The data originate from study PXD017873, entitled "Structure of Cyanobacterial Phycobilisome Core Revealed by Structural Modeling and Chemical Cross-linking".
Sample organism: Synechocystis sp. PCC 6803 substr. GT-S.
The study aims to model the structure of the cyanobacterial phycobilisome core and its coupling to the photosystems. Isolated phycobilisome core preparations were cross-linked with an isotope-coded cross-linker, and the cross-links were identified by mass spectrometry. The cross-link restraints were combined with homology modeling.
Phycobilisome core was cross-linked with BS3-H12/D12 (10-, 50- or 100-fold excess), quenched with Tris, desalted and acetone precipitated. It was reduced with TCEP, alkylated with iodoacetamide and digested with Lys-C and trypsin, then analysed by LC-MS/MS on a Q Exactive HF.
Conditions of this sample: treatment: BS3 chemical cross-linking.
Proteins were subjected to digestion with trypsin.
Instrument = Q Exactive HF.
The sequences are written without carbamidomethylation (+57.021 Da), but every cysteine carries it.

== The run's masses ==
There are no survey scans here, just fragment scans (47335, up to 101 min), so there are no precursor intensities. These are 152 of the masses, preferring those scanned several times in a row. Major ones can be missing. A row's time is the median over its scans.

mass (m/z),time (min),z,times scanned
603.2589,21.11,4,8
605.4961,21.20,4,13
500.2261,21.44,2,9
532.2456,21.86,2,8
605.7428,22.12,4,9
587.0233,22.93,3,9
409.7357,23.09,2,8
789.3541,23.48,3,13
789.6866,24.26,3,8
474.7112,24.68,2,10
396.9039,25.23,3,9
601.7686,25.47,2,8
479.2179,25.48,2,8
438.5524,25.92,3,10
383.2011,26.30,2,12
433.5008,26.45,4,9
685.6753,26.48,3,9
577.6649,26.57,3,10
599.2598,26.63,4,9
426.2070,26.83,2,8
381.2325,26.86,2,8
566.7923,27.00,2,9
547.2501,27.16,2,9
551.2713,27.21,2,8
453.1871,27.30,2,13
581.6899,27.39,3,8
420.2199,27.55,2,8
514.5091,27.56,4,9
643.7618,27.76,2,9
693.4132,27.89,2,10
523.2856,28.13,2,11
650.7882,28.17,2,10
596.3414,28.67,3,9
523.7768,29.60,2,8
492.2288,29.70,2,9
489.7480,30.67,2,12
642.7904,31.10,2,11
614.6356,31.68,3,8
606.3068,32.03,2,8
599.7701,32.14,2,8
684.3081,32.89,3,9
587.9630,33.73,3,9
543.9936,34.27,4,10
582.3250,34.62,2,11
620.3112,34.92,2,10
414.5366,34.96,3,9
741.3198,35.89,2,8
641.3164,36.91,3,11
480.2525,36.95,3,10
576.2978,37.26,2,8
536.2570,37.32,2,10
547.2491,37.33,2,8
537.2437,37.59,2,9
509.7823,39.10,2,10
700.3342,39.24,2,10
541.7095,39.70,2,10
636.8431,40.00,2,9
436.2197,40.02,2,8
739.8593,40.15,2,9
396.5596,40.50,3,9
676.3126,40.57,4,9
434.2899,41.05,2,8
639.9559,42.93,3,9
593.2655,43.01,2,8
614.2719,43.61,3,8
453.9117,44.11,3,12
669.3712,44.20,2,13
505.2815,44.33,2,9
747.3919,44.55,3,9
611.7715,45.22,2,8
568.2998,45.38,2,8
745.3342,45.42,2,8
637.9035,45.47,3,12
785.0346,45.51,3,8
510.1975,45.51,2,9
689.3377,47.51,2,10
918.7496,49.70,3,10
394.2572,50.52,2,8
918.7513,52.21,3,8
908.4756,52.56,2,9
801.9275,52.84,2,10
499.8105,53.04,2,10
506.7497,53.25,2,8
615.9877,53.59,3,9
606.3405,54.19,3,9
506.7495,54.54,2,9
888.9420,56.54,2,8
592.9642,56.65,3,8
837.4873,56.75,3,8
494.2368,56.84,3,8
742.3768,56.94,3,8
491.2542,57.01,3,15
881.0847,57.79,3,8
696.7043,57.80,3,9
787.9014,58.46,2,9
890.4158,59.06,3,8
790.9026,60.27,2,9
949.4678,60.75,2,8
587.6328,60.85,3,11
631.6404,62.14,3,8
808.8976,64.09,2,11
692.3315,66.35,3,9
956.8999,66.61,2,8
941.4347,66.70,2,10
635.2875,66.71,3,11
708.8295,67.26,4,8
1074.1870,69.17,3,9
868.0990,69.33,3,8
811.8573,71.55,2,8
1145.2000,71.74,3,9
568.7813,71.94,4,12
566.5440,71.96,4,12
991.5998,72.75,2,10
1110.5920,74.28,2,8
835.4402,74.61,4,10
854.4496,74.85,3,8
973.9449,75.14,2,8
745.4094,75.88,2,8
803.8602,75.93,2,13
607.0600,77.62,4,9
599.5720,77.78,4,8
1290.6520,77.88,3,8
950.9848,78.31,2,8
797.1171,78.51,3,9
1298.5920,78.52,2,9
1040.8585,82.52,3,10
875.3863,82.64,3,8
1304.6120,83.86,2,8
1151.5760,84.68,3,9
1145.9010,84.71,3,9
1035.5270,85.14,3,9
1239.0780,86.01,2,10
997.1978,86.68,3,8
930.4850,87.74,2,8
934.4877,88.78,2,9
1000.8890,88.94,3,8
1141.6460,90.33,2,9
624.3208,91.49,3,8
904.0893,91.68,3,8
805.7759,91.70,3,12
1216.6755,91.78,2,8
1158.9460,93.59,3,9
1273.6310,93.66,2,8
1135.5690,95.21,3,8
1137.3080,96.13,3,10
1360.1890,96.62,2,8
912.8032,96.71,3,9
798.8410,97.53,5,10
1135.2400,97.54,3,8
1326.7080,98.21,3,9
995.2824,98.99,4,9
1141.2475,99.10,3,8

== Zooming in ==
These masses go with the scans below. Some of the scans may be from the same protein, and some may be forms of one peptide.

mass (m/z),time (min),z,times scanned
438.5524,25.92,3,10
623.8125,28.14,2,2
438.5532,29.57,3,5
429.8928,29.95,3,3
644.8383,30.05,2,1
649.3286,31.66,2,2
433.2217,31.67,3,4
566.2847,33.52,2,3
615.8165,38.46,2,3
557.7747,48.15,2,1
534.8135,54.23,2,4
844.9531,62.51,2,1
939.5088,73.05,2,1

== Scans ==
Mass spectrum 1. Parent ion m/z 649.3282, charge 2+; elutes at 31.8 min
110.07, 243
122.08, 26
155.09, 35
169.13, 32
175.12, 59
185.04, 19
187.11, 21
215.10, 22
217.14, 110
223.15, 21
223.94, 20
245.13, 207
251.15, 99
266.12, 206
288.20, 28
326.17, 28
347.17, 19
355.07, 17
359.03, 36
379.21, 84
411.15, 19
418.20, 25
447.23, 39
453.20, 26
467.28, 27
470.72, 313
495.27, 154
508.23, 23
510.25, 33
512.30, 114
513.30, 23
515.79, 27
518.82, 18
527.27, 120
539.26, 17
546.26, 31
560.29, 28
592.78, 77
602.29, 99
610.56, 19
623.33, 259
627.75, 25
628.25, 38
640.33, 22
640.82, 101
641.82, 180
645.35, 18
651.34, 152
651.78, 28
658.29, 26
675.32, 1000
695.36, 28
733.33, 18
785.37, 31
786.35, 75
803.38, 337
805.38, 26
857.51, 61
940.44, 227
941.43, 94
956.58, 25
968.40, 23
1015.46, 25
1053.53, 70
First choice: IMIHQPMGGTGR 0.99
From: Probable ATP-dependent Clp protease proteolytic subunit 3 (clpP3, P74467)
Peak assignments:
110.07, 243 "imm(H)"
122.08, 26 "?"
155.09, 35 "?"
169.13, 32 "?"
175.12, 59 "y1"
185.04, 19 "?"
187.11, 21 "?"
215.10, 22 "?"
217.14, 110 "a2"
223.15, 21 "int IH-CO"
223.94, 20 "?"
245.13, 207 "b2"
251.15, 99 "int IH"
266.12, 206 "int HQ"
288.20, 28 "?"
326.17, 28 "?"
347.17, 19 "?"
355.07, 17 "?"
359.03, 36 "?"
379.21, 84 "int IHQ"
411.15, 19 "?"
418.20, 25 "?"
447.23, 39 "y5"
453.20, 26 "?"
467.28, 27 "a4"
470.72, 313 "y9++"
495.27, 154 "b4"
508.23, 23 "?"
510.25, 33 "int MIHQ"
512.30, 114 "?"
513.30, 23 "?"
515.79, 27 "?"
518.82, 18 "?"
527.27, 120 "y10++"
539.26, 17 "?"
546.26, 31 "?"
560.29, 28 "?"
592.78, 77 "y11++"
602.29, 99 "?"
610.56, 19 "?"
623.33, 259 "b5"
627.75, 25 "?"
628.25, 38 "?"
640.33, 22 "precursor-H2O++"
640.82, 101 "precursor-NH3++"
641.82, 180 "?"
645.35, 18 "?"
651.34, 152 "?"
651.78, 28 "?"
658.29, 26 "y7-NH3"
675.32, 1000 "y7"
695.36, 28 "?"
733.33, 18 "?"
785.37, 31 "y8-H2O"
786.35, 75 "y8-NH3"
803.38, 337 "y8"
805.38, 26 "?"
857.51, 61 "?"
940.44, 227 "y9"
941.43, 94 "?"
956.58, 25 "?"
968.40, 23 "?"
1015.46, 25 "?"
1053.53, 70 "y10"

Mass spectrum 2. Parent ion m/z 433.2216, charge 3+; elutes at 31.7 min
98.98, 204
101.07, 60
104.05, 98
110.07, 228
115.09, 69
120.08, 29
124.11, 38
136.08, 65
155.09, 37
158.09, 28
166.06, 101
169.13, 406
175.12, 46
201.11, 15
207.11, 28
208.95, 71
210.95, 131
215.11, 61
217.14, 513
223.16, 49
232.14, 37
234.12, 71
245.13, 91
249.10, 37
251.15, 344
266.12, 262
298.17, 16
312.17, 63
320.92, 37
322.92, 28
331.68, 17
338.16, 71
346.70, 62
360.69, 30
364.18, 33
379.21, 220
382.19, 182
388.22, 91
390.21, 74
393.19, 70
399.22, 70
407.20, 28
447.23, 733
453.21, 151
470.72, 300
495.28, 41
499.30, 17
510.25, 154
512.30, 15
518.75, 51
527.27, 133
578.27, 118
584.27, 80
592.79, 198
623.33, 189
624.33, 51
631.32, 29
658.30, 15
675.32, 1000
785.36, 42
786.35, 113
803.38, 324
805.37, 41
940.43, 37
The same neutral mass as scan 1, in a different charge state and at about the same time. Recurring here: that scan's y1, y5, y7, y8, y9, y9++, y10++ and y11++.
First choice: IMIHQPMGGTGR 0.99
From: Probable ATP-dependent Clp protease proteolytic subunit 3 (clpP3, P74467)
Peak assignments:
98.98, 204 "?"
101.07, 60 "imm(Q)"
104.05, 98 "imm(M)"
110.07, 228 "imm(H)"
115.09, 69 "?"
120.08, 29 "?"
124.11, 38 "?"
136.08, 65 "?"
155.09, 37 "?"
158.09, 28 "y1-NH3"
166.06, 101 "?"
169.13, 406 "?"
175.12, 46 "y1"
201.11, 15 "?"
207.11, 28 "?"
208.95, 71 "?"
210.95, 131 "?"
215.11, 61 "y2-NH3"
217.14, 513 "a2"
223.16, 49 "int IH-CO"
232.14, 37 "y2"
234.12, 71 "?"
245.13, 91 "b2"
249.10, 37 "?"
251.15, 344 "int IH"
266.12, 262 "int HQ"
298.17, 16 "?"
312.17, 63 "b5++"
320.92, 37 "?"
322.92, 28 "?"
331.68, 17 "?"
338.16, 71 "y7++"
346.70, 62 "?"
360.69, 30 "b6++"
364.18, 33 "?"
379.21, 220 "int IHQ"
382.19, 182 "int MIH"
388.22, 91 "?"
390.21, 74 "y4"
393.19, 70 "y8-H2O++"
399.22, 70 "?"
407.20, 28 "?"
447.23, 733 "y5"
453.21, 151 "?"
470.72, 300 "y9++"
495.28, 41 "b4"
499.30, 17 "?"
510.25, 154 "int MIHQ"
512.30, 15 "?"
518.75, 51 "y10-NH3++"
527.27, 133 "y10++"
578.27, 118 "y6"
584.27, 80 "y11-NH3++"
592.79, 198 "y11++"
623.33, 189 "b5"
624.33, 51 "?"
631.32, 29 "?"
658.30, 15 "y7-NH3"
675.32, 1000 "y7"
785.36, 42 "y8-H2O"
786.35, 113 "y8-NH3"
803.38, 324 "y8"
805.37, 41 "?"
940.43, 37 "y9"

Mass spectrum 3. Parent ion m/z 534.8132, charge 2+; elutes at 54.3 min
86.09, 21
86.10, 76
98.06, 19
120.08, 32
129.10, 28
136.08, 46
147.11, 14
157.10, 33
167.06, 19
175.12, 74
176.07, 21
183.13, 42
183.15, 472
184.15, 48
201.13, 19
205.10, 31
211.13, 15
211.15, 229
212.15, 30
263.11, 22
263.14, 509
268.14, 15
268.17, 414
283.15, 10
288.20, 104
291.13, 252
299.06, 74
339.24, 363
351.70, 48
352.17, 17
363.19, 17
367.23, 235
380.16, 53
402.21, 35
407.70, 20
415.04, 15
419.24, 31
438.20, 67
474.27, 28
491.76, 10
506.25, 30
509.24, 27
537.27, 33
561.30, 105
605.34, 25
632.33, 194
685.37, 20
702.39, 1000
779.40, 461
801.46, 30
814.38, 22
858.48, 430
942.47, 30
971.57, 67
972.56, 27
First choice: PIGVPSVPFR 0.99
From: Probable ATP-dependent Clp protease proteolytic subunit 3 (clpP3, P74467)
Peak assignments:
86.09, 21 "?"
86.10, 76 "?"
98.06, 19 "?"
120.08, 32 "?"
129.10, 28 "?"
136.08, 46 "?"
147.11, 14 "?"
157.10, 33 "?"
167.06, 19 "?"
175.12, 74 "?"
176.07, 21 "?"
183.13, 42 "?"
183.15, 472 "?"
184.15, 48 "?"
201.13, 19 "?"
205.10, 31 "?"
211.13, 15 "?"
211.15, 229 "?"
212.15, 30 "?"
263.11, 22 "?"
263.14, 509 "?"
268.14, 15 "?"
268.17, 414 "b3"
283.15, 10 "?"
288.20, 104 "?"
291.13, 252 "?"
299.06, 74 "?"
339.24, 363 "a4"
351.70, 48 "y6++"
352.17, 17 "?"
363.19, 17 "?"
367.23, 235 "b4"
380.16, 53 "?"
402.21, 35 "y3-NH3"
407.70, 20 "?"
415.04, 15 "?"
419.24, 31 "y3"
438.20, 67 "?"
474.27, 28 "?"
491.76, 10 "?"
506.25, 30 "?"
509.24, 27 "?"
537.27, 33 "?"
561.30, 105 "?"
605.34, 25 "y5"
632.33, 194 "?"
685.37, 20 "?"
702.39, 1000 "y6"
779.40, 461 "?"
801.46, 30 "y7"
814.38, 22 "?"
858.48, 430 "y8"
942.47, 30 "?"
971.57, 67 "y9"
972.56, 27 "?"

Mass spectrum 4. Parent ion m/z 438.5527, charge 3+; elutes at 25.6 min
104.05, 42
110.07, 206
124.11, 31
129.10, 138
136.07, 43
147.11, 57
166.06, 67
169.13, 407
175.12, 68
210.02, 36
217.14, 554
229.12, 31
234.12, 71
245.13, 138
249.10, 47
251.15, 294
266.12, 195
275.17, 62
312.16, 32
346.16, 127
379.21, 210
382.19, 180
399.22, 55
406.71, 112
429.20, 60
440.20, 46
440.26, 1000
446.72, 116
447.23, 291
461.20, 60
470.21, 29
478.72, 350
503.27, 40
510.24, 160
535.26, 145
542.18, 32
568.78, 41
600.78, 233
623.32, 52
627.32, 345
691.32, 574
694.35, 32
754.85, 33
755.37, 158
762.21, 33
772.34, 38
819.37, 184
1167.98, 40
Compared with scan 2, this peptide measures about 15.99 Da heavier. Shared peaks include scan 2's b2, b5, y1 and y5. Moved by the same mass, divided by the ion's charge: that scan's y7 to 691.32, y7++ to 346.16, y8 to 819.37, y9++ to 478.72, y10++ to 535.26.
First choice: IMIHQPM[Oxidation]GGTGR 0.99
From: Probable ATP-dependent Clp protease proteolytic subunit 3 (clpP3, P74467)
Peak assignments:
104.05, 42 "imm(M)"
110.07, 206 "imm(H)"
124.11, 31 "?"
129.10, 138 "?"
136.07, 43 "?"
147.11, 57 "?"
166.06, 67 "?"
169.13, 407 "?"
175.12, 68 "y1"
210.02, 36 "?"
217.14, 554 "a2"
229.12, 31 "?"
234.12, 71 "?"
245.13, 138 "b2"
249.10, 47 "?"
251.15, 294 "int IH"
266.12, 195 "int HQ"
275.17, 62 "?"
312.16, 32 "?"
346.16, 127 "y7++"
379.21, 210 "int IHQ"
382.19, 180 "int MIH"
399.22, 55 "?"
406.71, 112 "?"
429.20, 60 "?"
440.20, 46 "?"
440.26, 1000 "?"
446.72, 116 "y9-CH4SO++"
447.23, 291 "y5"
461.20, 60 "?"
470.21, 29 "y9-NH3++"
478.72, 350 "y9++"
503.27, 40 "?"
510.24, 160 "int MIHQ"
535.26, 145 "y10++"
542.18, 32 "?"
568.78, 41 "y11-CH4SO++"
600.78, 233 "y11++"
623.32, 52 "b5"
627.32, 345 "y7-CH4SO"
691.32, 574 "y7"
694.35, 32 "?"
754.85, 33 "?"
755.37, 158 "y8-CH4SO"
762.21, 33 "?"
772.34, 38 "?"
819.37, 184 "y8"
1167.98, 40 "?"

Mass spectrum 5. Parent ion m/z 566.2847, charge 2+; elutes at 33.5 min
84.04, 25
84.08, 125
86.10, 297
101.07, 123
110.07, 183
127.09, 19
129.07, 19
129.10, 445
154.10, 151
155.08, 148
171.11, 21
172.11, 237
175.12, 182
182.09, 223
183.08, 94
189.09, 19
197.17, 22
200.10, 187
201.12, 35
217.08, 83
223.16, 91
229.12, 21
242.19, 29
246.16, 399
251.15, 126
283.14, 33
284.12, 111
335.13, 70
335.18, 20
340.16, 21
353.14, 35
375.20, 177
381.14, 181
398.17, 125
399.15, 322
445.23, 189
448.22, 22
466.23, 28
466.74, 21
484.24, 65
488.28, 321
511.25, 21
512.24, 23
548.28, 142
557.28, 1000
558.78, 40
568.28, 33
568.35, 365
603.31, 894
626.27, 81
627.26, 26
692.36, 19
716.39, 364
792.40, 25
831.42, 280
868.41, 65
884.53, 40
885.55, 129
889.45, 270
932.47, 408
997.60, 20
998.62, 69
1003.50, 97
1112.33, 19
First choice: QATDIDIEAR 0.99
From: Probable ATP-dependent Clp protease proteolytic subunit 3 (clpP3, P74467)
Peak assignments:
84.04, 25 "imm(E-H2O)"
84.08, 125 "?"
86.10, 297 "imm(L/I)"
101.07, 123 "a1"
110.07, 183 "?"
127.09, 19 "?"
129.07, 19 "?"
129.10, 445 "?"
154.10, 151 "?"
155.08, 148 "?"
171.11, 21 "?"
172.11, 237 "a2"
175.12, 182 "y1"
182.09, 223 "b2-H2O"
183.08, 94 "b2-NH3"
189.09, 19 "int TD-CO"
197.17, 22 "?"
200.10, 187 "b2"
201.12, 35 "int DI-CO"
217.08, 83 "int TD"
223.16, 91 "?"
229.12, 21 "int DI"
242.19, 29 "?"
246.16, 399 "y2"
251.15, 126 "?"
283.14, 33 "b3-H2O"
284.12, 111 "b3-NH3"
335.13, 70 "?"
335.18, 20 "?"
340.16, 21 "?"
353.14, 35 "?"
375.20, 177 "y3"
381.14, 181 "?"
398.17, 125 "b4-H2O"
399.15, 322 "b4-NH3"
445.23, 189 "?"
448.22, 22 "?"
466.23, 28 "?"
466.74, 21 "y8++"
484.24, 65 "?"
488.28, 321 "y4"
511.25, 21 "b5-H2O"
512.24, 23 "b5-NH3"
548.28, 142 "?"
557.28, 1000 "precursor-H2O++"
558.78, 40 "?"
568.28, 33 "?"
568.35, 365 "?"
603.31, 894 "y5"
626.27, 81 "b6-H2O"
627.26, 26 "b6-NH3"
692.36, 19 "?"
716.39, 364 "y6"
792.40, 25 "?"
831.42, 280 "y7"
868.41, 65 "b8-H2O"
884.53, 40 "?"
885.55, 129 "?"
889.45, 270 "?"
932.47, 408 "y8"
997.60, 20 "?"
998.62, 69 "?"
1003.50, 97 "y9"
1112.33, 19 "?"

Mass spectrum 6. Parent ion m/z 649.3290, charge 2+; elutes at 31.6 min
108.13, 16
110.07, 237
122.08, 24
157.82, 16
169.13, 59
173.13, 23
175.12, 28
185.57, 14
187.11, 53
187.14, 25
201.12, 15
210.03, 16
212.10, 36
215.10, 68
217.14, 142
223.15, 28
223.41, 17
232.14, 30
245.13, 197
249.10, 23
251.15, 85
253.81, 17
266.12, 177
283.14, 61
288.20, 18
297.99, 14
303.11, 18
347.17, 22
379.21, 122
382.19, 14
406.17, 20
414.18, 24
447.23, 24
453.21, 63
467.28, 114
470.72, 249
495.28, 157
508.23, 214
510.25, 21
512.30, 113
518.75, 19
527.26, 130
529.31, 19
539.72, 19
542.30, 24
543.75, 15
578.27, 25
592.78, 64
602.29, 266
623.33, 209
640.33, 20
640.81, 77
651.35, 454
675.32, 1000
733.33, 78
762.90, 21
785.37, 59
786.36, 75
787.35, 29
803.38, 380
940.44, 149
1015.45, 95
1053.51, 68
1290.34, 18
Same neutral mass as scan 2, in a different charge state and at about the same time. Shared peaks include that scan's y5, y6, y7, y8, y9, y9++, y10++ and y11++.
First choice: IMIHQPMGGTGR 0.99
From: Probable ATP-dependent Clp protease proteolytic subunit 3 (clpP3, P74467)
Peak assignments:
108.13, 16 "?"
110.07, 237 "imm(H)"
122.08, 24 "?"
157.82, 16 "?"
169.13, 59 "?"
173.13, 23 "?"
175.12, 28 "y1"
185.57, 14 "?"
187.11, 53 "?"
187.14, 25 "?"
201.12, 15 "?"
210.03, 16 "?"
212.10, 36 "?"
215.10, 68 "?"
217.14, 142 "a2"
223.15, 28 "int IH-CO"
223.41, 17 "?"
232.14, 30 "y2"
245.13, 197 "b2"
249.10, 23 "?"
251.15, 85 "int IH"
253.81, 17 "?"
266.12, 177 "int HQ"
283.14, 61 "?"
288.20, 18 "?"
297.99, 14 "?"
303.11, 18 "?"
347.17, 22 "?"
379.21, 122 "int IHQ"
382.19, 14 "int MIH"
406.17, 20 "?"
414.18, 24 "int QPMG"
447.23, 24 "y5"
453.21, 63 "?"
467.28, 114 "a4"
470.72, 249 "y9++"
495.28, 157 "b4"
508.23, 214 "?"
510.25, 21 "int MIHQ"
512.30, 113 "?"
518.75, 19 "y10-NH3++"
527.26, 130 "y10++"
529.31, 19 "?"
539.72, 19 "?"
542.30, 24 "?"
543.75, 15 "?"
578.27, 25 "y6"
592.78, 64 "y11++"
602.29, 266 "?"
623.33, 209 "b5"
640.33, 20 "precursor-H2O++"
640.81, 77 "precursor-NH3++"
651.35, 454 "?"
675.32, 1000 "y7"
733.33, 78 "?"
762.90, 21 "?"
785.37, 59 "y8-H2O"
786.36, 75 "y8-NH3"
787.35, 29 "?"
803.38, 380 "y8"
940.44, 149 "y9"
1015.45, 95 "?"
1053.51, 68 "y10"
1290.34, 18 "?"

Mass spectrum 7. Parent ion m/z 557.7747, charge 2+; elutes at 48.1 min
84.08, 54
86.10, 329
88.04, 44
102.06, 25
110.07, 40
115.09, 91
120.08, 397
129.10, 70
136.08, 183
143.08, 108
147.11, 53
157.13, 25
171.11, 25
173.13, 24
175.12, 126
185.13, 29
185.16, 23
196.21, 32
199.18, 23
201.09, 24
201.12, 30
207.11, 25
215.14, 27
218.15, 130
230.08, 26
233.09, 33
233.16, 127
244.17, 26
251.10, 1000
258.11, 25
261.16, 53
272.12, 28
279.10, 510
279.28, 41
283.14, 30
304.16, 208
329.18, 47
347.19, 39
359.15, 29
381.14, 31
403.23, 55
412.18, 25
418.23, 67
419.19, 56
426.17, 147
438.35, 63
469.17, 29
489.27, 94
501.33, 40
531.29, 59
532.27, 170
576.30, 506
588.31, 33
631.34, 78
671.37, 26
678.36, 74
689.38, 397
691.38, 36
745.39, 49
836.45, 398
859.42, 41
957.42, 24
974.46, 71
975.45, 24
First choice: DYFLSAAEAK 0.99
From: Probable ATP-dependent Clp protease proteolytic subunit 3 (clpP3, P74467)
Peak assignments:
84.08, 54 "imm(K-NH3)"
86.10, 329 "imm(L/I)"
88.04, 44 "a1"
102.06, 25 "imm(E)"
110.07, 40 "?"
115.09, 91 "int AA-CO"
120.08, 397 "imm(F)"
129.10, 70 "y1-H2O"
136.08, 183 "imm(Y)"
143.08, 108 "int AA"
147.11, 53 "y1"
157.13, 25 "?"
171.11, 25 "?"
173.13, 24 "?"
175.12, 126 "?"
185.13, 29 "?"
185.16, 23 "?"
196.21, 32 "?"
199.18, 23 "?"
201.09, 24 "int AE"
201.12, 30 "y2-NH3"
207.11, 25 "?"
215.14, 27 "?"
218.15, 130 "y2"
230.08, 26 "?"
233.09, 33 "?"
233.16, 127 "int FL-CO"
244.17, 26 "?"
251.10, 1000 "a2"
258.11, 25 "?"
261.16, 53 "int FL"
272.12, 28 "int AAE"
279.10, 510 "b2"
279.28, 41 "?"
283.14, 30 "?"
304.16, 208 "?"
329.18, 47 "y3-H2O"
347.19, 39 "y3"
359.15, 29 "int SAAE"
381.14, 31 "?"
403.23, 55 "?"
412.18, 25 "?"
418.23, 67 "y4"
419.19, 56 "?"
426.17, 147 "b3"
438.35, 63 "?"
469.17, 29 "?"
489.27, 94 "y5"
501.33, 40 "?"
531.29, 59 "?"
532.27, 170 "?"
576.30, 506 "y6"
588.31, 33 "?"
631.34, 78 "?"
671.37, 26 "y7-H2O"
678.36, 74 "?"
689.38, 397 "y7"
691.38, 36 "?"
745.39, 49 "?"
836.45, 398 "y8"
859.42, 41 "?"
957.42, 24 "?"
974.46, 71 "?"
975.45, 24 "?"

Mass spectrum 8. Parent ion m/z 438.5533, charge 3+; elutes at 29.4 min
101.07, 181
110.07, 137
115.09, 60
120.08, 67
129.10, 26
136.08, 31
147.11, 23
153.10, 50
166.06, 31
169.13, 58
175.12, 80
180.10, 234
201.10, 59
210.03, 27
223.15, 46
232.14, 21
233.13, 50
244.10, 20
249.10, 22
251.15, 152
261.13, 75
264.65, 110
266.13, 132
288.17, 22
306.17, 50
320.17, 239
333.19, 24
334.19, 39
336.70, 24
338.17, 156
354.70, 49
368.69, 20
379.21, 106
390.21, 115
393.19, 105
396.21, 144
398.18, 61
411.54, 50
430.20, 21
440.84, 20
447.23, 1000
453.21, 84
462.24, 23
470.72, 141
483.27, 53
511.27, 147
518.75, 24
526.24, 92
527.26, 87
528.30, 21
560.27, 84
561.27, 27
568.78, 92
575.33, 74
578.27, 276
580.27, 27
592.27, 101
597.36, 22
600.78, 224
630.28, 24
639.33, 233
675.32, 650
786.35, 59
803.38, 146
Same precursor as scan 4, but 4 min later. A modification may sit on another residue here, which would move the fragments between the two sites. Shared peaks include that scan's y1, y5 and y11++.
First choice: IM[Oxidation]IHQPMGGTGR 0.99
From: Probable ATP-dependent Clp protease proteolytic subunit 3 (clpP3, P74467)
Peak assignments:
101.07, 181 "imm(Q)"
110.07, 137 "imm(H)"
115.09, 60 "?"
120.08, 67 "?"
129.10, 26 "?"
136.08, 31 "?"
147.11, 23 "?"
153.10, 50 "?"
166.06, 31 "?"
169.13, 58 "?"
175.12, 80 "y1"
180.10, 234 "?"
201.10, 59 "?"
210.03, 27 "?"
223.15, 46 "int IH-CO"
232.14, 21 "y2"
233.13, 50 "a2"
244.10, 20 "?"
249.10, 22 "?"
251.15, 152 "int IH"
261.13, 75 "b2"
264.65, 110 "?"
266.13, 132 "int HQ"
288.17, 22 "?"
306.17, 50 "?"
320.17, 239 "b5++"
333.19, 24 "y3"
334.19, 39 "?"
336.70, 24 "?"
338.17, 156 "y7++"
354.70, 49 "?"
368.69, 20 "b6++"
379.21, 106 "int IHQ"
390.21, 115 "y4"
393.19, 105 "y8-H2O++"
396.21, 144 "?"
398.18, 61 "int M[Oxidation]IH"
411.54, 50 "?"
430.20, 21 "y5-NH3"
440.84, 20 "?"
447.23, 1000 "y5"
453.21, 84 "?"
462.24, 23 "?"
470.72, 141 "y9++"
483.27, 53 "a4"
511.27, 147 "b4"
518.75, 24 "y10-NH3++"
526.24, 92 "int M[Oxidation]IHQ"
527.26, 87 "y10++"
528.30, 21 "?"
560.27, 84 "?"
561.27, 27 "b11-H2O++"
568.78, 92 "y11-CH4SO++"
575.33, 74 "b5-CH4SO"
578.27, 276 "y6"
580.27, 27 "?"
592.27, 101 "y11-NH3++"
597.36, 22 "?"
600.78, 224 "y11++"
630.28, 24 "?"
639.33, 233 "b5"
675.32, 650 "y7"
786.35, 59 "y8-NH3"
803.38, 146 "y8"

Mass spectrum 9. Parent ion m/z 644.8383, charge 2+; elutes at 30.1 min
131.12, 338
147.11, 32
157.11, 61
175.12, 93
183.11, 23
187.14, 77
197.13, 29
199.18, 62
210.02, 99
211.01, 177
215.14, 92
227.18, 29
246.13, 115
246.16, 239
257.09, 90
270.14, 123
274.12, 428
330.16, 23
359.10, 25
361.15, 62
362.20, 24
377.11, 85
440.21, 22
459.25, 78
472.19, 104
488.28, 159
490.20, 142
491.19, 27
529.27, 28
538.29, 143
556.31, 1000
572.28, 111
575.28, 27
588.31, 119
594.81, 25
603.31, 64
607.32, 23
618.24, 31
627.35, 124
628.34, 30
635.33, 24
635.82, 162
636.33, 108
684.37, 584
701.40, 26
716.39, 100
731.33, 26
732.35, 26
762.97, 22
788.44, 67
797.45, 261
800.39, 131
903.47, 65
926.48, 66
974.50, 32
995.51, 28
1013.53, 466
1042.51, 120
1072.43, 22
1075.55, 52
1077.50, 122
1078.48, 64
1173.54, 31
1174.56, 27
First choice: RQATDIDIEAR at M+1 0.99
From: Probable ATP-dependent Clp protease proteolytic subunit 3 (clpP3, P74467)
Peak assignments:
131.12, 338 "?"
147.11, 32 "?"
157.11, 61 "y1-H2O"
175.12, 93 "y1"
183.11, 23 "?"
187.14, 77 "?"
197.13, 29 "?"
199.18, 62 "?"
210.02, 99 "?"
211.01, 177 "?"
215.14, 92 "?"
227.18, 29 "?"
246.13, 115 "?"
246.16, 239 "y2"
257.09, 90 "?"
270.14, 123 "?"
274.12, 428 "?"
330.16, 23 "?"
359.10, 25 "?"
361.15, 62 "?"
362.20, 24 "?"
377.11, 85 "?"
440.21, 22 "?"
459.25, 78 "?"
472.19, 104 "?"
488.28, 159 "y4"
490.20, 142 "?"
491.19, 27 "?"
529.27, 28 "?"
538.29, 143 "?"
556.31, 1000 "?"
572.28, 111 "b5"
575.28, 27 "?"
588.31, 119 "?"
594.81, 25 "?"
603.31, 64 "y5"
607.32, 23 "?"
618.24, 31 "?"
627.35, 124 "?"
628.34, 30 "?"
635.33, 24 "precursor-H2O++"
635.82, 162 "precursor-NH3++"
636.33, 108 "?"
684.37, 584 "?"
701.40, 26 "?"
716.39, 100 "y6"
731.33, 26 "?"
732.35, 26 "?"
762.97, 22 "?"
788.44, 67 "?"
797.45, 261 "?"
800.39, 131 "b7"
903.47, 65 "?"
926.48, 66 "?"
974.50, 32 "?"
995.51, 28 "?"
1013.53, 466 "?"
1042.51, 120 "b9"
1072.43, 22 "?"
1075.55, 52 "?"
1077.50, 122 "?"
1078.48, 64 "?"
1173.54, 31 "?"
1174.56, 27 "?"

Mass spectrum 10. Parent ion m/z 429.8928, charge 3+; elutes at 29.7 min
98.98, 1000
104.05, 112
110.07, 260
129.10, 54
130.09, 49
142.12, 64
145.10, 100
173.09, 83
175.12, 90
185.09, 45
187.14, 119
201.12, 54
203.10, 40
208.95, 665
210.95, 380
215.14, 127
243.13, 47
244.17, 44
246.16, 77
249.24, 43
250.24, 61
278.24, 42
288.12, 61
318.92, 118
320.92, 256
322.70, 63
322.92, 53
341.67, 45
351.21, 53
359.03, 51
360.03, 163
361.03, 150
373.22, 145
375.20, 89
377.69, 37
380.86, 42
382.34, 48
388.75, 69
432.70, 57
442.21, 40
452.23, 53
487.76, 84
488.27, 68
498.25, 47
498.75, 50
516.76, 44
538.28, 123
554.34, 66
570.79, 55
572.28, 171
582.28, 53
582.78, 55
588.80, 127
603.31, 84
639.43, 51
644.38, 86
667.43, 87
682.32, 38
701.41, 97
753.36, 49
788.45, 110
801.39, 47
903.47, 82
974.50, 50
Compared with scan 5, this peptide measures about 156.10 Da heavier. Recurring here: scan 5's y1, y2, y3, y4 and y5.
First choice: RQATDIDIEAR 0.90
From: Probable ATP-dependent Clp protease proteolytic subunit 3 (clpP3, P74467)
Peak assignments:
98.98, 1000 "?"
104.05, 112 "?"
110.07, 260 "?"
129.10, 54 "?"
130.09, 49 "?"
142.12, 64 "?"
145.10, 100 "?"
173.09, 83 "?"
175.12, 90 "y1"
185.09, 45 "?"
187.14, 119 "?"
201.12, 54 "?"
203.10, 40 "?"
208.95, 665 "?"
210.95, 380 "?"
215.14, 127 "?"
243.13, 47 "?"
244.17, 44 "?"
246.16, 77 "y2"
249.24, 43 "?"
250.24, 61 "?"
278.24, 42 "?"
288.12, 61 "?"
318.92, 118 "?"
320.92, 256 "?"
322.70, 63 "?"
322.92, 53 "?"
341.67, 45 "?"
351.21, 53 "?"
359.03, 51 "?"
360.03, 163 "?"
361.03, 150 "?"
373.22, 145 "?"
375.20, 89 "y3"
377.69, 37 "?"
380.86, 42 "?"
382.34, 48 "?"
388.75, 69 "?"
432.70, 57 "?"
442.21, 40 "?"
452.23, 53 "?"
487.76, 84 "?"
488.27, 68 "y4"
498.25, 47 "?"
498.75, 50 "?"
516.76, 44 "?"
538.28, 123 "?"
554.34, 66 "?"
570.79, 55 "?"
572.28, 171 "b5"
582.28, 53 "?"
582.78, 55 "?"
588.80, 127 "?"
603.31, 84 "y5"
639.43, 51 "?"
644.38, 86 "?"
667.43, 87 "?"
682.32, 38 "?"
701.41, 97 "?"
753.36, 49 "?"
788.45, 110 "?"
801.39, 47 "?"
903.47, 82 "?"
974.50, 50 "?"

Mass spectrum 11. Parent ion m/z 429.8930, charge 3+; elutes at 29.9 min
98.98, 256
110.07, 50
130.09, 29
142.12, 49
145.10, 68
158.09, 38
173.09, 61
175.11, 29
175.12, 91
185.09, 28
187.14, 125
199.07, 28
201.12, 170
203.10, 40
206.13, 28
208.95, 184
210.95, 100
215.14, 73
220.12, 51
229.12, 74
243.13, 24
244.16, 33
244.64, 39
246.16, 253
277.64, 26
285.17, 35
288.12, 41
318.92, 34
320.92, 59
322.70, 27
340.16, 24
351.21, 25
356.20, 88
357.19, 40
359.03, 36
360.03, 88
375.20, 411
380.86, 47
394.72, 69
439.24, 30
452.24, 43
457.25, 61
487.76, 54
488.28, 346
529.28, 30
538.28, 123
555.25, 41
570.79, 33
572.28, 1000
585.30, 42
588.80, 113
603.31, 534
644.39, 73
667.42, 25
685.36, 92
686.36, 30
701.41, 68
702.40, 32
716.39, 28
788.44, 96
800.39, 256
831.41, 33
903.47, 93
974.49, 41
The same precursor as scan 10 and at about the same time. The peaks in common include that scan's b5, y1, y2, y3, y4 and y5.
First choice: RQATDIDIEAR 0.99
From: Probable ATP-dependent Clp protease proteolytic subunit 3 (clpP3, P74467)
Peak assignments:
98.98, 256 "?"
110.07, 50 "?"
130.09, 29 "?"
142.12, 49 "?"
145.10, 68 "int AT-CO"
158.09, 38 "y1-NH3"
173.09, 61 "int AT"
175.11, 29 "?"
175.12, 91 "y1"
185.09, 28 "?"
187.14, 125 "?"
199.07, 28 "?"
201.12, 170 "?"
203.10, 40 "?"
206.13, 28 "?"
208.95, 184 "?"
210.95, 100 "?"
215.14, 73 "int IE-CO"
220.12, 51 "b4-H2O++"
229.12, 74 "?"
243.13, 24 "int IE"
244.16, 33 "?"
244.64, 39 "y4++"
246.16, 253 "y2"
277.64, 26 "b5-H2O++"
285.17, 35 "b2"
288.12, 41 "int ATD"
318.92, 34 "?"
320.92, 59 "?"
322.70, 27 "?"
340.16, 24 "?"
351.21, 25 "?"
356.20, 88 "b3"
357.19, 40 "y3-H2O"
359.03, 36 "?"
360.03, 88 "?"
375.20, 411 "y3"
380.86, 47 "?"
394.72, 69 "?"
439.24, 30 "b4-H2O"
452.24, 43 "?"
457.25, 61 "b4"
487.76, 54 "?"
488.28, 346 "y4"
529.28, 30 "?"
538.28, 123 "?"
555.25, 41 "b5-NH3"
570.79, 33 "?"
572.28, 1000 "b5"
585.30, 42 "y5-H2O"
588.80, 113 "?"
603.31, 534 "y5"
644.39, 73 "?"
667.42, 25 "?"
685.36, 92 "b6"
686.36, 30 "?"
701.41, 68 "?"
702.40, 32 "?"
716.39, 28 "y6"
788.44, 96 "?"
800.39, 256 "b7"
831.41, 33 "y7"
903.47, 93 "?"
974.49, 41 "?"

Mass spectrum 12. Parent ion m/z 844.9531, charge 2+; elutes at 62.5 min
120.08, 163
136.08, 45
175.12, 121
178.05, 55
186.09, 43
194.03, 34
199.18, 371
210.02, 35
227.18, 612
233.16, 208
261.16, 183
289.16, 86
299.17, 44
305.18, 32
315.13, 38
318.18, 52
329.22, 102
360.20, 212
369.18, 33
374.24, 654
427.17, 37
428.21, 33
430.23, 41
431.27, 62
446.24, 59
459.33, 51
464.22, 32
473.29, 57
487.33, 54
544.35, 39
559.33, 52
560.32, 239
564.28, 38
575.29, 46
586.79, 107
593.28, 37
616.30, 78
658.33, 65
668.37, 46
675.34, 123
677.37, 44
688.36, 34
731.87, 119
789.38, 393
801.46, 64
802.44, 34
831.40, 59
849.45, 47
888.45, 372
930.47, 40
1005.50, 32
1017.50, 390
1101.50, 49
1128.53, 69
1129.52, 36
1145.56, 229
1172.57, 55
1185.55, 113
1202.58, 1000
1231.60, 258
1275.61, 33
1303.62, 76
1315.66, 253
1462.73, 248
First choice: IIFLGQEVNDSIANR 0.99
From: Probable ATP-dependent Clp protease proteolytic subunit 3 (clpP3, P74467)
Peak assignments:
120.08, 163 "imm(F)"
136.08, 45 "?"
175.12, 121 "y1"
178.05, 55 "?"
186.09, 43 "int GQ"
194.03, 34 "?"
199.18, 371 "a2"
210.02, 35 "?"
227.18, 612 "b2"
233.16, 208 "int IF-CO"
261.16, 183 "int IF"
289.16, 86 "y2"
299.17, 44 "int LGQ"
305.18, 32 "?"
315.13, 38 "int GQE"
318.18, 52 "int FLG"
329.22, 102 "?"
360.20, 212 "y3"
369.18, 33 "?"
374.24, 654 "b3"
427.17, 37 "?"
428.21, 33 "int LGQE"
430.23, 41 "?"
431.27, 62 "?"
446.24, 59 "int FLGQ"
459.33, 51 "a4"
464.22, 32 "?"
473.29, 57 "y4"
487.33, 54 "b4"
544.35, 39 "b5"
559.33, 52 "?"
560.32, 239 "y5"
564.28, 38 "y10-H2O++"
575.29, 46 "?"
586.79, 107 "?"
593.28, 37 "y11-NH3++"
616.30, 78 "?"
658.33, 65 "y12++"
668.37, 46 "?"
675.34, 123 "y6"
677.37, 44 "?"
688.36, 34 "?"
731.87, 119 "y13++"
789.38, 393 "y7"
801.46, 64 "b7"
802.44, 34 "?"
831.40, 59 "?"
849.45, 47 "?"
888.45, 372 "y8"
930.47, 40 "?"
1005.50, 32 "?"
1017.50, 390 "y9"
1101.50, 49 "?"
1128.53, 69 "y10-NH3"
1129.52, 36 "?"
1145.56, 229 "y10"
1172.57, 55 "?"
1185.55, 113 "y11-NH3"
1202.58, 1000 "y11"
1231.60, 258 "?"
1275.61, 33 "?"
1303.62, 76 "?"
1315.66, 253 "y12"
1462.73, 248 "y13"

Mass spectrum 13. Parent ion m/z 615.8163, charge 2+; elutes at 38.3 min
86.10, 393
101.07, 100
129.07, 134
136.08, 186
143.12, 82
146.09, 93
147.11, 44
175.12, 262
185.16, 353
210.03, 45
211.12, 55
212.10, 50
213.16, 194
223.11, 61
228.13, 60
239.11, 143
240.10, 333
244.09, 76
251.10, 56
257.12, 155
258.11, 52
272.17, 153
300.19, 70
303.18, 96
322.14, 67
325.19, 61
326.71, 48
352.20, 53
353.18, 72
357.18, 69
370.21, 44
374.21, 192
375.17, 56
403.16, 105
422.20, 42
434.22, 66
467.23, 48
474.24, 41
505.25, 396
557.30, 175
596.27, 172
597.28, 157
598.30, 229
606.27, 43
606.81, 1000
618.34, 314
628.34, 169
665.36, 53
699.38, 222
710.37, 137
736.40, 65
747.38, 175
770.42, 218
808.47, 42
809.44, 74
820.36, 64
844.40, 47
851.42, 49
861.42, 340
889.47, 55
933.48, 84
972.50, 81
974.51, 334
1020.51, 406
First choice: QQLNEIMAQR 0.99
From: Probable ATP-dependent Clp protease proteolytic subunit 3 (clpP3, P74467)
Peak assignments:
86.10, 393 "imm(L/I)"
101.07, 100 "a1"
129.07, 134 "?"
136.08, 186 "?"
143.12, 82 "?"
146.09, 93 "?"
147.11, 44 "?"
175.12, 262 "y1"
185.16, 353 "?"
210.03, 45 "?"
211.12, 55 "?"
212.10, 50 "?"
213.16, 194 "?"
223.11, 61 "?"
228.13, 60 "int LN"
239.11, 143 "b2-H2O"
240.10, 333 "b2-NH3"
244.09, 76 "int NE"
251.10, 56 "?"
257.12, 155 "b2"
258.11, 52 "?"
272.17, 153 "?"
300.19, 70 "?"
303.18, 96 "y2"
322.14, 67 "?"
325.19, 61 "?"
326.71, 48 "?"
352.20, 53 "b3-H2O"
353.18, 72 "b3-NH3"
357.18, 69 "int LNE"
370.21, 44 "b3"
374.21, 192 "y3"
375.17, 56 "?"
403.16, 105 "?"
422.20, 42 "?"
434.22, 66 "?"
467.23, 48 "b4-NH3"
474.24, 41 "?"
505.25, 396 "y4"
557.30, 175 "?"
596.27, 172 "b5-NH3"
597.28, 157 "?"
598.30, 229 "?"
606.27, 43 "?"
606.81, 1000 "precursor-H2O++"
618.34, 314 "y5"
628.34, 169 "?"
665.36, 53 "?"
699.38, 222 "?"
710.37, 137 "?"
736.40, 65 "?"
747.38, 175 "y6"
770.42, 218 "?"
808.47, 42 "?"
809.44, 74 "?"
820.36, 64 "?"
844.40, 47 "y7-NH3"
851.42, 49 "?"
861.42, 340 "y7"
889.47, 55 "?"
933.48, 84 "?"
972.50, 81 "?"
974.51, 334 "y8"
1020.51, 406 "?"

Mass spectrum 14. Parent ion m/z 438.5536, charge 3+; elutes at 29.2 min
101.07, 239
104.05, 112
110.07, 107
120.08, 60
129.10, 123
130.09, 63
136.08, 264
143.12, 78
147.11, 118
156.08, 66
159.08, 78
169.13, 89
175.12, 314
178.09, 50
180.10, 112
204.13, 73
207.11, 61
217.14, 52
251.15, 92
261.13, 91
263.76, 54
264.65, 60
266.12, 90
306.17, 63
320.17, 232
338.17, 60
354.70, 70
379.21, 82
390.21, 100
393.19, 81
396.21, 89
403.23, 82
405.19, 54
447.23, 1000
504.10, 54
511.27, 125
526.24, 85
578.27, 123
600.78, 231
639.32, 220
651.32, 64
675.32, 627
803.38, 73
The same precursor as scan 8 and at about the same time. Shared peaks include that scan's y1, y4, y5, y6, y7, y7++, y8 and y11++.
First choice: IM[Oxidation]IHQPMGGTGR 0.99
From: Probable ATP-dependent Clp protease proteolytic subunit 3 (clpP3, P74467)
Peak assignments:
101.07, 239 "imm(Q)"
104.05, 112 "imm(M)"
110.07, 107 "imm(H)"
120.08, 60 "?"
129.10, 123 "?"
130.09, 63 "?"
136.08, 264 "?"
143.12, 78 "?"
147.11, 118 "?"
156.08, 66 "?"
159.08, 78 "int GT"
169.13, 89 "?"
175.12, 314 "y1"
178.09, 50 "?"
180.10, 112 "?"
204.13, 73 "?"
207.11, 61 "?"
217.14, 52 "?"
251.15, 92 "int IH"
261.13, 91 "b2"
263.76, 54 "?"
264.65, 60 "?"
266.12, 90 "int HQ"
306.17, 63 "?"
320.17, 232 "b5++"
338.17, 60 "y7++"
354.70, 70 "?"
379.21, 82 "int IHQ"
390.21, 100 "y4"
393.19, 81 "y8-H2O++"
396.21, 89 "?"
403.23, 82 "?"
405.19, 54 "?"
447.23, 1000 "y5"
504.10, 54 "?"
511.27, 125 "b4"
526.24, 85 "int M[Oxidation]IHQ"
578.27, 123 "y6"
600.78, 231 "y11++"
639.32, 220 "b5"
651.32, 64 "?"
675.32, 627 "y7"
803.38, 73 "y8"

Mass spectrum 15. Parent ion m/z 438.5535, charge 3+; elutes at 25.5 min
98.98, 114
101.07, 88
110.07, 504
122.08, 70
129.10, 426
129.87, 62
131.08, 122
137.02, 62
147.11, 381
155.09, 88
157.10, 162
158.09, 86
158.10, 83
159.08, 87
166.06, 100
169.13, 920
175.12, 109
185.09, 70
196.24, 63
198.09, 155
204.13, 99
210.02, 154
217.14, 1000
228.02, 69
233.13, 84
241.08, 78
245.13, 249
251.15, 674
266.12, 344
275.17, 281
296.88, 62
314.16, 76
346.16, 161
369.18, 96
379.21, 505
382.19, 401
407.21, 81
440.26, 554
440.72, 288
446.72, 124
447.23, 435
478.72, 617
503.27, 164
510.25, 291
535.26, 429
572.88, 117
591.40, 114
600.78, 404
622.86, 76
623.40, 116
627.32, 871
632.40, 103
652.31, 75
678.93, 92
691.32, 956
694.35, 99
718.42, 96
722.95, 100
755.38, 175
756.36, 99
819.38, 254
The same precursor as scan 14, but 4 min earlier. A modification may sit on another residue here, which would move the fragments between the two sites. Recurring here: that scan's y1, y5 and y11++.
First choice: IMIHQPM[Oxidation]GGTGR 0.99
From: Probable ATP-dependent Clp protease proteolytic subunit 3 (clpP3, P74467)
Peak assignments:
98.98, 114 "?"
101.07, 88 "imm(Q)"
110.07, 504 "imm(H)"
122.08, 70 "?"
129.10, 426 "?"
129.87, 62 "?"
131.08, 122 "?"
137.02, 62 "?"
147.11, 381 "?"
155.09, 88 "?"
157.10, 162 "?"
158.09, 86 "y1-NH3"
158.10, 83 "?"
159.08, 87 "?"
166.06, 100 "?"
169.13, 920 "?"
175.12, 109 "y1"
185.09, 70 "?"
196.24, 63 "?"
198.09, 155 "?"
204.13, 99 "?"
210.02, 154 "?"
217.14, 1000 "a2"
228.02, 69 "?"
233.13, 84 "?"
241.08, 78 "?"
245.13, 249 "b2"
251.15, 674 "?"
266.12, 344 "?"
275.17, 281 "?"
296.88, 62 "?"
314.16, 76 "y7-CH4SO++"
346.16, 161 "y7++"
369.18, 96 "?"
379.21, 505 "int IHQ"
382.19, 401 "int MIH"
407.21, 81 "?"
440.26, 554 "?"
440.72, 288 "?"
446.72, 124 "y9-CH4SO++"
447.23, 435 "y5"
478.72, 617 "y9++"
503.27, 164 "y10-CH4SO++"
510.25, 291 "int MIHQ"
535.26, 429 "y10++"
572.88, 117 "?"
591.40, 114 "?"
600.78, 404 "y11++"
622.86, 76 "?"
623.40, 116 "?"
627.32, 871 "y7-CH4SO"
632.40, 103 "?"
652.31, 75 "?"
678.93, 92 "?"
691.32, 956 "y7"
694.35, 99 "?"
718.42, 96 "?"
722.95, 100 "?"
755.38, 175 "y8-CH4SO"
756.36, 99 "?"
819.38, 254 "y8"

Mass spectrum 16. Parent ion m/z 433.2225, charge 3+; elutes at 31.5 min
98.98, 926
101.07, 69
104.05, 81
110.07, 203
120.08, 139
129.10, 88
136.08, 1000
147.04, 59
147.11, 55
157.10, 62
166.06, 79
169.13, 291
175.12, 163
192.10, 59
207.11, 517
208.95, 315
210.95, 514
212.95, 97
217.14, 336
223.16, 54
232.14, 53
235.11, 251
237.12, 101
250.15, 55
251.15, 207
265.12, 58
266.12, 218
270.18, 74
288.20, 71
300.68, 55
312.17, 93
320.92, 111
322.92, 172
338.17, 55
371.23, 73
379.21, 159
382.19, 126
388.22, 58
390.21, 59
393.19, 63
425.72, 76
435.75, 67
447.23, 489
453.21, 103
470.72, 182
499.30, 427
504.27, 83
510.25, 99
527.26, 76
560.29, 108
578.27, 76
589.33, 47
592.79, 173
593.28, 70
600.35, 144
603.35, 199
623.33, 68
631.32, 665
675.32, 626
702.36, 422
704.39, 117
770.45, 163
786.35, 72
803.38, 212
Same neutral mass as scan 6, in a different charge state and at about the same time. The peaks in common include that scan's y2, y5, y6, y7, y8, y9++, y10++ and y11++.
First choice: IMIHQPMGGTGR 0.99
From: Probable ATP-dependent Clp protease proteolytic subunit 3 (clpP3, P74467)
Peak assignments:
98.98, 926 "?"
101.07, 69 "imm(Q)"
104.05, 81 "imm(M)"
110.07, 203 "imm(H)"
120.08, 139 "?"
129.10, 88 "?"
136.08, 1000 "?"
147.04, 59 "?"
147.11, 55 "?"
157.10, 62 "?"
166.06, 79 "?"
169.13, 291 "?"
175.12, 163 "y1"
192.10, 59 "?"
207.11, 517 "?"
208.95, 315 "?"
210.95, 514 "?"
212.95, 97 "?"
217.14, 336 "a2"
223.16, 54 "?"
232.14, 53 "y2"
235.11, 251 "?"
237.12, 101 "?"
250.15, 55 "?"
251.15, 207 "?"
265.12, 58 "?"
266.12, 218 "?"
270.18, 74 "?"
288.20, 71 "?"
300.68, 55 "?"
312.17, 93 "b5++"
320.92, 111 "?"
322.92, 172 "?"
338.17, 55 "y7++"
371.23, 73 "?"
379.21, 159 "int IHQ"
382.19, 126 "int MIH"
388.22, 58 "?"
390.21, 59 "y4"
393.19, 63 "y8-H2O++"
425.72, 76 "?"
435.75, 67 "?"
447.23, 489 "y5"
453.21, 103 "?"
470.72, 182 "y9++"
499.30, 427 "?"
504.27, 83 "?"
510.25, 99 "int MIHQ"
527.26, 76 "y10++"
560.29, 108 "?"
578.27, 76 "y6"
589.33, 47 "?"
592.79, 173 "y11++"
593.28, 70 "?"
600.35, 144 "?"
603.35, 199 "?"
623.33, 68 "b5"
631.32, 665 "?"
675.32, 626 "y7"
702.36, 422 "?"
704.39, 117 "?"
770.45, 163 "?"
786.35, 72 "y8-NH3"
803.38, 212 "y8"

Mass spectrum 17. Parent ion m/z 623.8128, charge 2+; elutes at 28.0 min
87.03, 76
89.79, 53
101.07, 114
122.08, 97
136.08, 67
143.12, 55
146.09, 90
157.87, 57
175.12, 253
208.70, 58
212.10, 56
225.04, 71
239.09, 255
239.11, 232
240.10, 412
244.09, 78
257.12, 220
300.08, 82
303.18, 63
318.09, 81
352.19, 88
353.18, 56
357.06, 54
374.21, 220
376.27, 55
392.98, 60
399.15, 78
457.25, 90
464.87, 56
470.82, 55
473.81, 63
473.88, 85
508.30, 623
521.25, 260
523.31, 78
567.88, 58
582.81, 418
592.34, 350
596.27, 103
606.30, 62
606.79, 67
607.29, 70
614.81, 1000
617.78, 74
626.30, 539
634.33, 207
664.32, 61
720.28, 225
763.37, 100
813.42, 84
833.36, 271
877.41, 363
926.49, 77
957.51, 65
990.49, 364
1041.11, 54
Against scan 13, this peptide measures about 15.99 Da heavier. Recurring here: scan 13's b2, y1, y2 and y3. Shifted by that mass: that scan's y4 to 521.25, y5 to 634.33, y6 to 763.37, y7 to 877.41, y8 to 990.49.
First choice: QQLNEIM[Oxidation]AQR 0.99
From: Probable ATP-dependent Clp protease proteolytic subunit 3 (clpP3, P74467)
Peak assignments:
87.03, 76 "?"
89.79, 53 "?"
101.07, 114 "a1"
122.08, 97 "?"
136.08, 67 "?"
143.12, 55 "?"
146.09, 90 "?"
157.87, 57 "?"
175.12, 253 "y1"
208.70, 58 "?"
212.10, 56 "?"
225.04, 71 "?"
239.09, 255 "?"
239.11, 232 "b2-H2O"
240.10, 412 "b2-NH3"
244.09, 78 "int NE"
257.12, 220 "b2"
300.08, 82 "?"
303.18, 63 "y2"
318.09, 81 "?"
352.19, 88 "b3-H2O"
353.18, 56 "b3-NH3"
357.06, 54 "?"
374.21, 220 "y3"
376.27, 55 "?"
392.98, 60 "?"
399.15, 78 "?"
457.25, 90 "y4-CH4SO"
464.87, 56 "?"
470.82, 55 "?"
473.81, 63 "?"
473.88, 85 "?"
508.30, 623 "?"
521.25, 260 "y4"
523.31, 78 "?"
567.88, 58 "?"
582.81, 418 "?"
592.34, 350 "?"
596.27, 103 "b5-NH3"
606.30, 62 "?"
606.79, 67 "?"
607.29, 70 "?"
614.81, 1000 "precursor-H2O++"
617.78, 74 "?"
626.30, 539 "?"
634.33, 207 "y5"
664.32, 61 "?"
720.28, 225 "?"
763.37, 100 "y6"
813.42, 84 "y7-CH4SO"
833.36, 271 "?"
877.41, 363 "y7"
926.49, 77 "?"
957.51, 65 "?"
990.49, 364 "y8"
1041.11, 54 "?"

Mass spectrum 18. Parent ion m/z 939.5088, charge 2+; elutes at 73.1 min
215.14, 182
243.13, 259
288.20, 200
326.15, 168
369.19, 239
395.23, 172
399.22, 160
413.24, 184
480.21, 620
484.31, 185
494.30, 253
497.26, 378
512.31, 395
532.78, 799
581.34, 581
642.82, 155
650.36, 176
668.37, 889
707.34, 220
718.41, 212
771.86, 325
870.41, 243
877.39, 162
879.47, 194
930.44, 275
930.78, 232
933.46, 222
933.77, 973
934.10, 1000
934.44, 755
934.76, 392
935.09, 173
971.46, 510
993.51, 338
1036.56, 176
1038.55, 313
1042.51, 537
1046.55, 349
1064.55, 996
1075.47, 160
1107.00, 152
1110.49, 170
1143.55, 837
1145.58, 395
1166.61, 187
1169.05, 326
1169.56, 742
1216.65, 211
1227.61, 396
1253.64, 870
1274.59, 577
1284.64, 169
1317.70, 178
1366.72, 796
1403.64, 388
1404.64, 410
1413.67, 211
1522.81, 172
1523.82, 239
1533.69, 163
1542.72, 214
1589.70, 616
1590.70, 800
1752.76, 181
First choice: ELLGVISQSNITEFSLK 0.90
From: Biotin carboxyl carrier protein of acetyl-CoA carboxylase (accB, Q55120)
Peak assignments:
215.14, 182 "a2"
243.13, 259 "b2"
288.20, 200 "?"
326.15, 168 "?"
369.19, 239 "?"
395.23, 172 "b4-H2O"
399.22, 160 "?"
413.24, 184 "b4"
480.21, 620 "?"
484.31, 185 "a5"
494.30, 253 "y4"
497.26, 378 "?"
512.31, 395 "b5"
532.78, 799 "?"
581.34, 581 "?"
642.82, 155 "?"
650.36, 176 "?"
668.37, 889 "?"
707.34, 220 "?"
718.41, 212 "?"
771.86, 325 "?"
870.41, 243 "?"
877.39, 162 "?"
879.47, 194 "?"
930.44, 275 "?"
930.78, 232 "?"
933.46, 222 "?"
933.77, 973 "?"
934.10, 1000 "?"
934.44, 755 "?"
934.76, 392 "?"
935.09, 173 "?"
971.46, 510 "?"
993.51, 338 "?"
1036.56, 176 "?"
1038.55, 313 "y9"
1042.51, 537 "?"
1046.55, 349 "?"
1064.55, 996 "?"
1075.47, 160 "?"
1107.00, 152 "?"
1110.49, 170 "?"
1143.55, 837 "?"
1145.58, 395 "?"
1166.61, 187 "y10"
1169.05, 326 "?"
1169.56, 742 "?"
1216.65, 211 "?"
1227.61, 396 "?"
1253.64, 870 "y11"
1274.59, 577 "?"
1284.64, 169 "?"
1317.70, 178 "?"
1366.72, 796 "y12"
1403.64, 388 "?"
1404.64, 410 "?"
1413.67, 211 "?"
1522.81, 172 "y14"
1523.82, 239 "y14 isotope"
1533.69, 163 "?"
1542.72, 214 "?"
1589.70, 616 "?"
1590.70, 800 "?"
1752.76, 181 "?"

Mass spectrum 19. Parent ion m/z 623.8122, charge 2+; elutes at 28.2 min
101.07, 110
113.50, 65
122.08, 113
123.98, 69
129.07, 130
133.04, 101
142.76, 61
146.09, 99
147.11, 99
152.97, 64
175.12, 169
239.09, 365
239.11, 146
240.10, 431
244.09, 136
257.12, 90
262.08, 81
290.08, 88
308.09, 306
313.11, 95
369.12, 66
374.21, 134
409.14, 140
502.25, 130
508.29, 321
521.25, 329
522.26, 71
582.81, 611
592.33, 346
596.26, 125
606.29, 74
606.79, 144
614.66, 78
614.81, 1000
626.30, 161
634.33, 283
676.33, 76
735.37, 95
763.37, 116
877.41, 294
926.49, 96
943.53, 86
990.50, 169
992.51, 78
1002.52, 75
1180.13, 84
Same precursor as scan 17 and at about the same time. The peaks in common include scan 17's b2, y1, y3, y4, y5, y6, y7 and y8.
First choice: QQLNEIM[Oxidation]AQR 0.99
From: Probable ATP-dependent Clp protease proteolytic subunit 3 (clpP3, P74467)
Peak assignments:
101.07, 110 "a1"
113.50, 65 "?"
122.08, 113 "?"
123.98, 69 "?"
129.07, 130 "?"
133.04, 101 "?"
142.76, 61 "?"
146.09, 99 "?"
147.11, 99 "?"
152.97, 64 "?"
175.12, 169 "y1"
239.09, 365 "?"
239.11, 146 "b2-H2O"
240.10, 431 "b2-NH3"
244.09, 136 "int NE"
257.12, 90 "b2"
262.08, 81 "?"
290.08, 88 "?"
308.09, 306 "?"
313.11, 95 "?"
369.12, 66 "?"
374.21, 134 "y3"
409.14, 140 "?"
502.25, 130 "?"
508.29, 321 "?"
521.25, 329 "y4"
522.26, 71 "?"
582.81, 611 "?"
592.33, 346 "?"
596.26, 125 "b5-NH3"
606.29, 74 "?"
606.79, 144 "?"
614.66, 78 "?"
614.81, 1000 "precursor-H2O++"
626.30, 161 "?"
634.33, 283 "y5"
676.33, 76 "?"
735.37, 95 "?"
763.37, 116 "y6"
877.41, 294 "y7"
926.49, 96 "?"
943.53, 86 "?"
990.50, 169 "y8"
992.51, 78 "?"
1002.52, 75 "?"
1180.13, 84 "?"

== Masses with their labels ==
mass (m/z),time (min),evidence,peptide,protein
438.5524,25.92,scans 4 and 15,IMIHQPM[Oxidation]GGTGR,clpP3
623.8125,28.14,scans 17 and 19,QQLNEIM[Oxidation]AQR,clpP3
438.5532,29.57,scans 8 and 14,IM[Oxidation]IHQPMGGTGR,clpP3
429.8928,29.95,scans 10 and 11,RQATDIDIEAR,clpP3
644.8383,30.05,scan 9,RQATDIDIEAR at M+1,clpP3
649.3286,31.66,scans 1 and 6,IMIHQPMGGTGR,clpP3
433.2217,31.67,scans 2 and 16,IMIHQPMGGTGR,clpP3
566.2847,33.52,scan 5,QATDIDIEAR,clpP3
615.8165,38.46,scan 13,QQLNEIMAQR,clpP3
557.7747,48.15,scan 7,DYFLSAAEAK,clpP3
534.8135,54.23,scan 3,PIGVPSVPFR,clpP3
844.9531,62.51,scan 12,IIFLGQEVNDSIANR,clpP3
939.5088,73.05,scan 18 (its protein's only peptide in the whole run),ELLGVISQSNITEFSLK,accB (rests on one peptide)

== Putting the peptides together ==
- Scans 1, 2, 3, 4, 5, 6, 7, 8, 9, 10, 11, 12, 13, 14, 15, 16, 17 and 19: 7 peptides of Probable ATP-dependent Clp protease proteolytic subunit 3 (clpP3, P74467). These scans cover residues 2-11, 32-46, 123-145, 152-161 and 176-185 of its 202 residues.